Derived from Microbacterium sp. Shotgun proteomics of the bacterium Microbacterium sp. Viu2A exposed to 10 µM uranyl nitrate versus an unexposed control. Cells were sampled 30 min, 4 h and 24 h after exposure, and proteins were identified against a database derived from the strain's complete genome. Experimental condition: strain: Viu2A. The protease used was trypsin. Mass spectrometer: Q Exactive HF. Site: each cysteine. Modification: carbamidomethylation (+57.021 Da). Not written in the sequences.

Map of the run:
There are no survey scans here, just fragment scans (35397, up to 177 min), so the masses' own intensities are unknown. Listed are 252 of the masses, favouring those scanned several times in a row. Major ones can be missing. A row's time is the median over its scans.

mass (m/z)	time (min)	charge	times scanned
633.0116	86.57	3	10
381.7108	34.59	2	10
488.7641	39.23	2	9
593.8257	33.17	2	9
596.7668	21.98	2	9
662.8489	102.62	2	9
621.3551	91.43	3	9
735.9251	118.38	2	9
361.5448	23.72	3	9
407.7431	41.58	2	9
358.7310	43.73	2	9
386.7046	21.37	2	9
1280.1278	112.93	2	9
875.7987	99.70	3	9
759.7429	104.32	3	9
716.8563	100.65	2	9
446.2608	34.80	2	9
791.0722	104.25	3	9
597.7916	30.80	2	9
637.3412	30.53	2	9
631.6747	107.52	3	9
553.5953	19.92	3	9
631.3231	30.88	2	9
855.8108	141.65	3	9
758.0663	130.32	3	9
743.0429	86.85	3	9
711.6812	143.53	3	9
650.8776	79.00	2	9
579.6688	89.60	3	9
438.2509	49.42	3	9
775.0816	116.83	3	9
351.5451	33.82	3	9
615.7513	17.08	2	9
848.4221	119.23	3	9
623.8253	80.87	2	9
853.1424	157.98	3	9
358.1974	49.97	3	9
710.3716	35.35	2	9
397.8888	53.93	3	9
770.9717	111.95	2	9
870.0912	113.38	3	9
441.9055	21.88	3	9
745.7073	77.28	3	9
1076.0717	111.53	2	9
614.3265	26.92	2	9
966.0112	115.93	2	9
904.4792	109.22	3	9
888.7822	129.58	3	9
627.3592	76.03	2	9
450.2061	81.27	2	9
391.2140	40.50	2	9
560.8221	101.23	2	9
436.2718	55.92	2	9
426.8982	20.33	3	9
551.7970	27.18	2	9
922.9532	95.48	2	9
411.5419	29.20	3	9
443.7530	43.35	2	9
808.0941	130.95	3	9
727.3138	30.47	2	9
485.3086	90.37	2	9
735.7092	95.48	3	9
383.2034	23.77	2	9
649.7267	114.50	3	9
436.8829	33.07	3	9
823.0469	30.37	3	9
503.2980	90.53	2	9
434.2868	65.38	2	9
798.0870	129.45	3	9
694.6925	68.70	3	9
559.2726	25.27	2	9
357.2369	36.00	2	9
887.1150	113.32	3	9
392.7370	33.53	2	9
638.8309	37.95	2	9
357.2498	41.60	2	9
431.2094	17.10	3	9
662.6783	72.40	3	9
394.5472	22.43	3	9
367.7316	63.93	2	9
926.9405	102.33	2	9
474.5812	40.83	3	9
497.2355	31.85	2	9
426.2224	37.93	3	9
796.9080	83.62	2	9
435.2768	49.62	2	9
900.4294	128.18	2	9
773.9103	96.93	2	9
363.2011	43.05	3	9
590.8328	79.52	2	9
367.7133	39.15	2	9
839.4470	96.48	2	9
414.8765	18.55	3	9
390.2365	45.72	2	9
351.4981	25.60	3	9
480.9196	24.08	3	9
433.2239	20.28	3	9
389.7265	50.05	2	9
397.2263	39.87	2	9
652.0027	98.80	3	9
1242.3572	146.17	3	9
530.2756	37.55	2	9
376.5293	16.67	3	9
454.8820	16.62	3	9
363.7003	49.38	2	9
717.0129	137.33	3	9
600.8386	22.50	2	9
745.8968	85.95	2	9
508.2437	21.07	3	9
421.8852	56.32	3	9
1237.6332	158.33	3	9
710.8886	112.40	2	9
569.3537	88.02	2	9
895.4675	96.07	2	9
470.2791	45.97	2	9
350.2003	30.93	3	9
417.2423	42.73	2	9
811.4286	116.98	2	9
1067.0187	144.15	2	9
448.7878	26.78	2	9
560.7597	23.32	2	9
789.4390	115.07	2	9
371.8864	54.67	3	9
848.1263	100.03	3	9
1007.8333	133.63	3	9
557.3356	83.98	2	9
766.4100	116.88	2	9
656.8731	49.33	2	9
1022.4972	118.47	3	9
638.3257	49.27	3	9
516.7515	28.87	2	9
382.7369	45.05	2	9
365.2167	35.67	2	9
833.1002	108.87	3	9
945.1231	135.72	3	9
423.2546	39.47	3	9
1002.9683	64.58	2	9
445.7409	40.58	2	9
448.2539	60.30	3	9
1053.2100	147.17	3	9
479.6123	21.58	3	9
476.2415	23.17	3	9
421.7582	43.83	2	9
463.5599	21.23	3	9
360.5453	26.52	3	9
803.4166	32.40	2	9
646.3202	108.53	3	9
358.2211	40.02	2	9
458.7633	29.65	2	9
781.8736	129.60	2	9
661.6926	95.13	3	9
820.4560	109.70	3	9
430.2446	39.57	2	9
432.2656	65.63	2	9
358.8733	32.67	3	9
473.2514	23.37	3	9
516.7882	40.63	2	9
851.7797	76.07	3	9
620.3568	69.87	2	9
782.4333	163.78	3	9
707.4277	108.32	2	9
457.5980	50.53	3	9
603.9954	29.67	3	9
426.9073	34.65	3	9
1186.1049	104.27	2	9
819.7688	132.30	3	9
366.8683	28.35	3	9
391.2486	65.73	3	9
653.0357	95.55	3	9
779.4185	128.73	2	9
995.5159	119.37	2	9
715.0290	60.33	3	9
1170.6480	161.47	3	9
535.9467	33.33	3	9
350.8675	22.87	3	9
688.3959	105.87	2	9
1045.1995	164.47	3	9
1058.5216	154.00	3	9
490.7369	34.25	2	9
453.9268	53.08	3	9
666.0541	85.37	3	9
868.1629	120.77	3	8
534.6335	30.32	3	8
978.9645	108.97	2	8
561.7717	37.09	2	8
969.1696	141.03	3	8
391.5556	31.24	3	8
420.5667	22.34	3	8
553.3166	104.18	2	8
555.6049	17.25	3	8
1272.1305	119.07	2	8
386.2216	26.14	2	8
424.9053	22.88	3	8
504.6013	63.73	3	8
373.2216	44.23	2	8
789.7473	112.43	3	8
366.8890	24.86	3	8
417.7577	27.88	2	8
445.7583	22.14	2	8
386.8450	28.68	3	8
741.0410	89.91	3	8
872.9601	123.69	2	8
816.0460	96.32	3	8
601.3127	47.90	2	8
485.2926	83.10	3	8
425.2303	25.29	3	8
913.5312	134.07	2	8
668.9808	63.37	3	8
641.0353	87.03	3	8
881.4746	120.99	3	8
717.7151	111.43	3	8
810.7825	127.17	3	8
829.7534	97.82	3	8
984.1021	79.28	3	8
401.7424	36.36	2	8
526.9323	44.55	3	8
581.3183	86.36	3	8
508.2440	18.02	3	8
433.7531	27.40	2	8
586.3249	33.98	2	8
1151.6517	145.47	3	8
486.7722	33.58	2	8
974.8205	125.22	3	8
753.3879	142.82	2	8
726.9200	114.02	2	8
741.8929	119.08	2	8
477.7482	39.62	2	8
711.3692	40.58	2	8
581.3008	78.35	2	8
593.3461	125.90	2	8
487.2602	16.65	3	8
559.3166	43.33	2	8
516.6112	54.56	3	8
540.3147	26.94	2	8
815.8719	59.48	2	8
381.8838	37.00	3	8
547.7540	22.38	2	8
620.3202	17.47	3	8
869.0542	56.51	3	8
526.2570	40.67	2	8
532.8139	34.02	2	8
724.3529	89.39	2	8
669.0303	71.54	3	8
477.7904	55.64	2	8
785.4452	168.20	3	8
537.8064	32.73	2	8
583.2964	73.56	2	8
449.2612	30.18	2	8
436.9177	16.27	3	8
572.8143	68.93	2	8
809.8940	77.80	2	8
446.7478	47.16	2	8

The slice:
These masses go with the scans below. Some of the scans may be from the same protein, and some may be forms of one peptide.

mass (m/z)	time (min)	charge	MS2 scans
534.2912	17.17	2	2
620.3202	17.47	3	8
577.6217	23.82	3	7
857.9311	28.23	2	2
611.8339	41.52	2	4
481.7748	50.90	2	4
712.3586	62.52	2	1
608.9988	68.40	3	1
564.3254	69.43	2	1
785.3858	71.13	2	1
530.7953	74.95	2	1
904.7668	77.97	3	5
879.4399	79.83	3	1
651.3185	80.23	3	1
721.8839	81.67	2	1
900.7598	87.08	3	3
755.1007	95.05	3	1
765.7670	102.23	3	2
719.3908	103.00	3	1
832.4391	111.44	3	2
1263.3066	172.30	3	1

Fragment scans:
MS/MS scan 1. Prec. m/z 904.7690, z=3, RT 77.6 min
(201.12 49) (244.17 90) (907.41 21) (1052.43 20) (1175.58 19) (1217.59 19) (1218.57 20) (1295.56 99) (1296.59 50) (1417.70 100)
Likeliest peptide: SIGFEVQREELEPGAYNEQYEPK (prob. 60%); alternatively anything else (prob. 40%)
From: ABC transporter substrate-binding protein (NMQ05_07610, A0ACD4BA90, Microbacterium maritypicum), if the peptide is right
Fragment assignments:
b12	1417.70
y2	244.17
b2	201.12
y7	907.41
b10	1175.58

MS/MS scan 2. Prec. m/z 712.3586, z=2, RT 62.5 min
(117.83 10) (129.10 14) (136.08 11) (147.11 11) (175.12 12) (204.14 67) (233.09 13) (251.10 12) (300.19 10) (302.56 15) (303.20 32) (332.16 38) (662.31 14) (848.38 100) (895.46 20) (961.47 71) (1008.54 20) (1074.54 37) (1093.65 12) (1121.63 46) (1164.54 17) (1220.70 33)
Likeliest peptide: YSVLLGEGTAEER (prob. 99%)
From: Ribosome small subunit-dependent GTPase A (rsgA, A0ACD4B227, Microbacterium maritypicum)
Fragment assignments:
y8	848.38
y9	961.47
b3-18	332.16
y10	1074.54
y6	662.31
b2-18	233.09
y1	175.12
b2	251.10
Imm-Y	136.08
SVL internal	300.19
Apparently also in the isolation window: IGAEVRPGDILVGK (2+), giving y1 147.11, y2 204.14, y3 303.20, b9 895.46, b10 1008.54, b11 1121.63, b12 1220.70

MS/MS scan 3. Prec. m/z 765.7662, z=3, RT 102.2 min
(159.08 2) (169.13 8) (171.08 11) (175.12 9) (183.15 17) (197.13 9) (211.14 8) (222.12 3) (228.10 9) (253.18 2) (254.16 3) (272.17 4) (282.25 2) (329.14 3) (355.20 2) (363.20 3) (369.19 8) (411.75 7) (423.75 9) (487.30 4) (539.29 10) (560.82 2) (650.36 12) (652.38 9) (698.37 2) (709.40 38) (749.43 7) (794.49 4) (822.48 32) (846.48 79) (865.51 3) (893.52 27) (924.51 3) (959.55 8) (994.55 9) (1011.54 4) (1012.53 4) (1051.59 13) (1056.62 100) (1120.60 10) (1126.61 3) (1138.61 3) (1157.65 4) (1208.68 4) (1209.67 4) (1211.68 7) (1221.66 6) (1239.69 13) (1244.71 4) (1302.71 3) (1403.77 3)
Likeliest peptide: RPDAVLGLATGSTPLPVYQALR (prob. 99%)
From: Glucosamine-6-phosphate deaminase (nagB, A0ACD4B915, Microbacterium maritypicum)
Fragment assignments:
y9	1056.62
y7	846.48
b7	709.40
b8	822.48
b9	893.52
PL-28 internal	183.15
b13	1239.69
b11	1051.59
y5	650.36
b5	539.29
b12-18	1120.60
b6	652.38
PV internal	197.13
b10	994.55
y7^2	423.75
y1	175.12
PV-28 internal	169.13
b3	369.19
PL internal	211.14
y8	959.55
b8^2	411.75
a13	1211.68
y6	749.43
b13-18	1221.66
y10	1157.65
y11	1244.71
a8	794.49
y4	487.30
b2	254.16
b12	1138.61
TG internal	159.08
b7^2	355.20
b12-18^2	560.82

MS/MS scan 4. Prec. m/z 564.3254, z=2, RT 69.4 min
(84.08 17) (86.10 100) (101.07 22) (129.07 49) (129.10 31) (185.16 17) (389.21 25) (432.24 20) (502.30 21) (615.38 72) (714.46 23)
Likeliest peptide: GAGDLVILGAGGK (prob. 90%)
From: Epimerase (F6W70_15980, A0AAD3WZV4, Microbacterium maritypicum)
Fragment assignments:
Imm-L/I	86.10
y7	615.38
b2	129.07
y1-18	129.10
y5	389.21
y8	714.46
a2	101.07
y6	502.30
Imm-K-17	84.08

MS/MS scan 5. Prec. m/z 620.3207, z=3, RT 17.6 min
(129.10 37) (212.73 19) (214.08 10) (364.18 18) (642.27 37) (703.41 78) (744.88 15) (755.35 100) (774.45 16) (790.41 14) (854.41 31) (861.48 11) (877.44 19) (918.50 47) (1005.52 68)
Likeliest peptide: TM(+15.99)GHAGAIVSGSAGTAQAKK (prob. 90%)
From: Succinate--CoA ligase [ADP-forming] subunit alpha (sucD, A0AAJ5VD31, Microbacterium maritypicum)
Fragment assignments:
b8	755.35
y7	703.41
y11	1005.52
y10	918.50
b7	642.27
y1-18	129.10
b9	854.41
y8	774.45
y9	861.48

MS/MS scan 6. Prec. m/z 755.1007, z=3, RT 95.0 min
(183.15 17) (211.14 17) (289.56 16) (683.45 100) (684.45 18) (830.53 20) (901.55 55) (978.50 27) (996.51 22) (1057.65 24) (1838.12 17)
Likeliest peptide: TLDVHESTLPLGVAFPAIVKR (prob. 90%)
From: ROK family protein (F6W70_09005, A0AAD3X4Z5, Microbacterium maritypicum)
Fragment assignments:
y6	683.45
y8	901.55
b9-18	978.50
y10	1057.65
b9	996.51
y7	830.53
LP-28 internal	183.15
LP internal	211.14

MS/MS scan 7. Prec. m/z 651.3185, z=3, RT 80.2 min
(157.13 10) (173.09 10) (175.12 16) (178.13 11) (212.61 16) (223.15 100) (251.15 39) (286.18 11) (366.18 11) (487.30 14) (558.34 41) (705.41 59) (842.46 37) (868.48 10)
Likeliest peptide: HIDVMDQAEAHFAAAGIR (prob. 90%)
From: DEAD/DEAH box helicase (F6W70_06750, A0A4Y4B7R8, Microbacterium maritypicum)
Fragment assignments:
a2	223.15
y7	705.41
y6	558.34
b2	251.15
y8	842.46
y1	175.12
y5	487.30
b3	366.18

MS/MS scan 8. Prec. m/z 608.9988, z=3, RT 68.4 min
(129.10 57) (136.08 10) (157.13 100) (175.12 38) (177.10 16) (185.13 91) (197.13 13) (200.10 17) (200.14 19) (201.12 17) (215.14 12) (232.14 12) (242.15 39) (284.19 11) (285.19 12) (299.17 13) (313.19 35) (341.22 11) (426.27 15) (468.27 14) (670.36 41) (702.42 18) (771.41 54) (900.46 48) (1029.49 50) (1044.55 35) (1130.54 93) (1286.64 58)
Likeliest peptide: LAAGLIGVTEETTTGVHR (prob. 99%)
From: Adenosylhomocysteinase (ahcY, A0AAD3ZZN5, Microbacterium maritypicum)
Fragment assignments:
a2	157.13
y10	1130.54
b2	185.13
y12	1286.64
y7	771.41
y9	1029.49
y8	900.46
y6	670.36
AGL internal	242.15
y1	175.12
b4	313.19
VT internal	201.12
AAG internal	200.10
b5	426.27
y4	468.27
a4	285.19
GLIG internal	341.22
GLI internal	284.19

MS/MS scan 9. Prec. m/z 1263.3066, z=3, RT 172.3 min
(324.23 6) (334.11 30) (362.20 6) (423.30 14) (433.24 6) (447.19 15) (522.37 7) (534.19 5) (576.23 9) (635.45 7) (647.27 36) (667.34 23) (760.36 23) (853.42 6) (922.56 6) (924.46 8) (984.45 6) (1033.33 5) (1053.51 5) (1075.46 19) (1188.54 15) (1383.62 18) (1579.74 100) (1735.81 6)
Likeliest peptide: DAM(+15.99)IEAIDAEIPLLVVITEGVPVGDSAEAWAYAQSK (prob. 90%)
From: Succinate--CoA ligase [ADP-forming] subunit alpha (sucD, A0AAJ5VD31, Microbacterium maritypicum)
Fragment assignments:
y15	1579.74
b6	647.27
b3	334.11
y6	667.34
b7	760.36
b10	1075.46
y13	1383.62
b11	1188.54
b4	447.19
PLLV internal	423.30
b5	576.23
y8	924.46
PLLVV internal	522.37
PLLVVI internal	635.45
y17	1735.81
y3	362.20
IPL internal	324.23
y4	433.24
y7	853.42
y9	1053.51

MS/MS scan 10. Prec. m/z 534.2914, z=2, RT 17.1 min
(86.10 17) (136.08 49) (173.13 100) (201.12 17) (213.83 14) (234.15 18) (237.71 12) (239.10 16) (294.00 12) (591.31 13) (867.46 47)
Likeliest peptide: SIYLNKDSK (prob. 90%)
From: Succinate--CoA ligase [ADP-forming] subunit alpha (sucD, A0AAJ5VD31, Microbacterium maritypicum)
Fragment assignments:
a2	173.13
Imm-Y	136.08
y7	867.46
y2	234.15
b2	201.12
Imm-L/I	86.10
b5	591.31

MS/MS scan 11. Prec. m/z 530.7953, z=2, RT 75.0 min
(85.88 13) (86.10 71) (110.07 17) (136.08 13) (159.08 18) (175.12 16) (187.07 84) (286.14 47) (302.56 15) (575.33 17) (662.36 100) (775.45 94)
Likeliest peptide: DAVISMGIVR (prob. 99%)
From: DEAD/DEAH box helicase (F6W70_06750, A0A4Y4B7R8, Microbacterium maritypicum)
Fragment assignments:
y6	662.36
y7	775.45
b2	187.07
Imm-L/I	86.10
b3	286.14
a2	159.08
y5	575.33
y1	175.12

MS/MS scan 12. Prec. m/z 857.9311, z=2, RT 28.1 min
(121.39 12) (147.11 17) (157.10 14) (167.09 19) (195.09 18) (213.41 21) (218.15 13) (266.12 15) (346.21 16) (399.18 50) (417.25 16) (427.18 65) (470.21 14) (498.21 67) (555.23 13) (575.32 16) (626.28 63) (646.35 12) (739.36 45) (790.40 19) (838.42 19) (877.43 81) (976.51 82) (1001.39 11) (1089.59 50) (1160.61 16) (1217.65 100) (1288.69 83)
Likeliest peptide: TMGHAGAIVSGSAGTAQAK (prob. 99%)
From: Succinate--CoA ligase [ADP-forming] subunit alpha (sucD, A0AAJ5VD31, Microbacterium maritypicum)
Fragment assignments:
y14	1217.65
y15	1288.69
y11	976.51
y10	877.43
b5	498.21
b4	427.18
b7	626.28
a4	399.18
y12	1089.59
b8	739.36
GH-28 internal	167.09
b9	838.42
y9	790.40
GH internal	195.09
y1	147.11
y6	575.32
y4	417.25
y13	1160.61
y3	346.21
GHA internal	266.12
b6	555.23
y2	218.15
y7	646.35

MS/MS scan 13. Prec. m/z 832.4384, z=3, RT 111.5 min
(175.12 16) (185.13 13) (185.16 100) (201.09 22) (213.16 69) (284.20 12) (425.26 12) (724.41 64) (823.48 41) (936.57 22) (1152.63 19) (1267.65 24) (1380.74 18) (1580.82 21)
Likeliest peptide: VLAESGGTTVAEIDSELVGIEHLR (prob. 90%)
From: Carbonic anhydrase (NMQ05_12100, A0ACD4B2T9, Microbacterium maritypicum)
Fragment assignments:
a2	185.16
b2	213.16
y6	724.41
y7	823.48
y11	1267.65
y8	936.57
AE internal	201.09
y14	1580.82
y10	1152.63
y12	1380.74
y1	175.12
LA internal	185.13
b3	284.20
y3	425.26

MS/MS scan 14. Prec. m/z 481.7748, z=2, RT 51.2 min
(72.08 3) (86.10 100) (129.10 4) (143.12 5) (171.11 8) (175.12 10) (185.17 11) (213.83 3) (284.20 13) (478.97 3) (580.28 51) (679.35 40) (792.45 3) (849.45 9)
Likeliest peptide: LGIVGANYR (prob. 99%)
From: Carbonic anhydrase (NMQ05_12100, A0ACD4B2T9, Microbacterium maritypicum)
Fragment assignments:
Imm-L/I	86.10
y5	580.28
y6	679.35
b3	284.20
y1	175.12
y8	849.45
b2	171.11
a2	143.12
y7	792.45
Imm-V	72.08

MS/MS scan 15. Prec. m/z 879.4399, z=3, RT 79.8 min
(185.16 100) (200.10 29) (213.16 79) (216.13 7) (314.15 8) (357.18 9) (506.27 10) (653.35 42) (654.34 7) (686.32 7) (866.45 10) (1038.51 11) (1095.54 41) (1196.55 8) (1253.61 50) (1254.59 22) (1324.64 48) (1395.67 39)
Likeliest peptide: LVAQNELEESKAAGTGGDNVFTMVR (prob. 90%)
From: DEAD/DEAH box helicase (F6W70_06750, A0A4Y4B7R8, Microbacterium maritypicum)
Fragment assignments:
a2	185.16
b2	213.16
y12	1253.61
y13	1324.64
y5	653.35
y10	1095.54
y14	1395.67
AQ internal	200.10
y9	1038.51
y7	866.45
y4	506.27
NEL internal	357.18
y11	1196.55
AQN internal	314.15
SK internal	216.13

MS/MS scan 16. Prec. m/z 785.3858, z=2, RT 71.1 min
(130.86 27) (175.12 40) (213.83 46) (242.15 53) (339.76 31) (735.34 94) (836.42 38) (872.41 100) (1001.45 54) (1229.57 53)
Likeliest peptide: AGIVDLEHGVMASDR (prob. 90%)
From: ROK family protein (F6W70_09005, A0AAD3X4Z5, Microbacterium maritypicum)
Fragment assignments:
y8	872.41
y7	735.34
y9	1001.45
b3	242.15
y11	1229.57
y1	175.12

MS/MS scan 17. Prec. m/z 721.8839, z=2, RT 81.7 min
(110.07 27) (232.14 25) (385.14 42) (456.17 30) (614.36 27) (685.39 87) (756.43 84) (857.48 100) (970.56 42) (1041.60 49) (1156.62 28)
Likeliest peptide: QSADALTAAAASLRP (prob. 99%)
From: L-lactate dehydrogenase (NMQ05_08265, A0ACD4BB00, Microbacterium maritypicum)
Fragment assignments:
y9	857.48
y7	685.39
y8	756.43
y11	1041.60
y10	970.56
b4-17	385.14
b5-17	456.17
y12	1156.62
y6	614.36

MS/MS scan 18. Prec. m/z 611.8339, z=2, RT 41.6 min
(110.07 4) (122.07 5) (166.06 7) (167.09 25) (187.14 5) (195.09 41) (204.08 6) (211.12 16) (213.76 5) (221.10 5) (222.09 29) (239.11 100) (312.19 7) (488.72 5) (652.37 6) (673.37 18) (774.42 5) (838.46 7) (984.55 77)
Likeliest peptide: THPLTPTAAWK (prob. 90%)
From: Carbonic anhydrase (NMQ05_12100, A0ACD4B2T9, Microbacterium maritypicum)
Fragment assignments:
b2	239.11
y9	984.55
y6	673.37
a2	211.12
PLT internal	312.19
b2-18	221.10
y7	774.42
Imm-H	110.07

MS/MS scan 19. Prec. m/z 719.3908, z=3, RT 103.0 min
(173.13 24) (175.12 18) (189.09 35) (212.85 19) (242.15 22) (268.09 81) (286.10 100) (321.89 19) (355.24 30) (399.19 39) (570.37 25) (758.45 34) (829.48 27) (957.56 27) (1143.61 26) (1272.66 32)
Likeliest peptide: DTSLIQLLEADQATSPVAKR (prob. 90%)
From: DEAD/DEAH box helicase (F6W70_06750, A0A4Y4B7R8, Microbacterium maritypicum)
Fragment assignments:
b3-18	286.10
b4-18	399.19
a2	189.09
y7	758.45
y12	1272.66
LIQ internal	355.24
y8	829.48
y9	957.56
y11	1143.61
y5	570.37
IQ internal	242.15
y1	175.12

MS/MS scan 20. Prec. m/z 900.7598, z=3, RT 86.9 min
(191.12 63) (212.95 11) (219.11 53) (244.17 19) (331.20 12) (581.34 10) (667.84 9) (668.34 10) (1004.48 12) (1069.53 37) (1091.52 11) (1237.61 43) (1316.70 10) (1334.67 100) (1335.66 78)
Likeliest peptide: AFETGAGGSAASMDLPPAPEFDHISPK (prob. 90%)
From: DEAD/DEAH box helicase (F6W70_06750, A0A4Y4B7R8, Microbacterium maritypicum)
Fragment assignments:
y12	1334.67
a2	191.12
b2	219.11
y9	1069.53
y2	244.17
y3	331.20
y5	581.34
y12^2 isotope	668.34
y12^2	667.84

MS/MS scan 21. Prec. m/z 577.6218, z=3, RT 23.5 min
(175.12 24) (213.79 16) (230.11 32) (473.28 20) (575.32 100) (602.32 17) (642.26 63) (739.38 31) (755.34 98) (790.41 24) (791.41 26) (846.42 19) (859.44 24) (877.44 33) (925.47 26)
Against scan 12, this peptide measures about 16.00 Da heavier. Recurring here: scan 12's y6, y9 and y10. Moved by the same mass: scan 12's b7 to 642.26, b8 to 755.34.
Likeliest peptide: TM(+15.99)GHAGAIVSGSAGTAQAK (prob. 90%)
From: Succinate--CoA ligase [ADP-forming] subunit alpha (sucD, A0AAJ5VD31, Microbacterium maritypicum)
Fragment assignments:
y6	575.32
b8	755.34
b7	642.26
y10	877.44
AGT internal	230.11
y9	790.41
y10-18	859.44

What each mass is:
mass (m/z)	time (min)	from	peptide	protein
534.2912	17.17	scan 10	SIYLNKDSK	sucD
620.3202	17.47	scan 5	TM(+15.99)GHAGAIVSGSAGTAQAKK	sucD
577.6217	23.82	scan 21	TM(+15.99)GHAGAIVSGSAGTAQAK	sucD
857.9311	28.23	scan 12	TMGHAGAIVSGSAGTAQAK	sucD
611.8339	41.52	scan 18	THPLTPTAAWK	Carbonic anhydrase (A0ACD4B2T9)
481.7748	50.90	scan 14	LGIVGANYR	Carbonic anhydrase (A0ACD4B2T9)
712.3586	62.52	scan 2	YSVLLGEGTAEER	rsgA
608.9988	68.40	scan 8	LAAGLIGVTEETTTGVHR	ahcY
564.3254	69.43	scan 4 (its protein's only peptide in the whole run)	GAGDLVILGAGGK	Epimerase (A0AAD3WZV4) (rests on one peptide)
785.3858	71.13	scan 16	AGIVDLEHGVMASDR	ROK family protein (A0AAD3X4Z5)
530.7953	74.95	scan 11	DAVISMGIVR	DEAD/DEAH box helicase (A0A4Y4B7R8)
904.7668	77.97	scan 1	SIGFEVQREELEPGAYNEQYEPK (uncertain)	ABC transporter substrate-binding protein (A0ACD4BA90), if the peptide is right
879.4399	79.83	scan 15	LVAQNELEESKAAGTGGDNVFTMVR	DEAD/DEAH box helicase (A0A4Y4B7R8)
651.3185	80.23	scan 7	HIDVMDQAEAHFAAAGIR	DEAD/DEAH box helicase (A0A4Y4B7R8)
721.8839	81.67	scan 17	QSADALTAAAASLRP	L-lactate dehydrogenase (A0ACD4BB00)
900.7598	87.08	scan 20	AFETGAGGSAASMDLPPAPEFDHISPK	DEAD/DEAH box helicase (A0A4Y4B7R8)
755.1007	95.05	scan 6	TLDVHESTLPLGVAFPAIVKR	ROK family protein (A0AAD3X4Z5)
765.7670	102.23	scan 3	RPDAVLGLATGSTPLPVYQALR	nagB
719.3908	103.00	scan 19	DTSLIQLLEADQATSPVAKR	DEAD/DEAH box helicase (A0A4Y4B7R8)
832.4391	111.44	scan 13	VLAESGGTTVAEIDSELVGIEHLR	Carbonic anhydrase (A0ACD4B2T9)
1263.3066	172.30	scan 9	DAM(+15.99)IEAIDAEIPLLVVITEGVPVGDSAEAWAYAQSK	sucD

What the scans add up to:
- Scans 5, 9, 10, 12 and 21: 4 peptides of Succinate--CoA ligase [ADP-forming] subunit alpha (sucD, A0AAJ5VD31, Microbacterium maritypicum). These scans cover residues 2-10, 89-124 and 253-272 of its 300 residues.
- Scans 6 and 16: 2 peptides of ROK family protein (F6W70_09005, A0AAD3X4Z5, Microbacterium maritypicum). These scans cover residues 16-30 and 54-74 of its 248 residues.
- Scans 7, 11, 15, 19 and 20: 5 peptides of DEAD/DEAH box helicase (F6W70_06750, A0A4Y4B7R8, Microbacterium maritypicum). These scans cover residues 97-116, 199-225, 430-439, 508-532 and 562-579 of its 714 residues.
- Scans 13, 14 and 18: 3 peptides of Carbonic anhydrase (NMQ05_12100, A0ACD4B2T9, Microbacterium maritypicum). These scans cover residues 2-12, 143-166 and 188-196 of its 229 residues.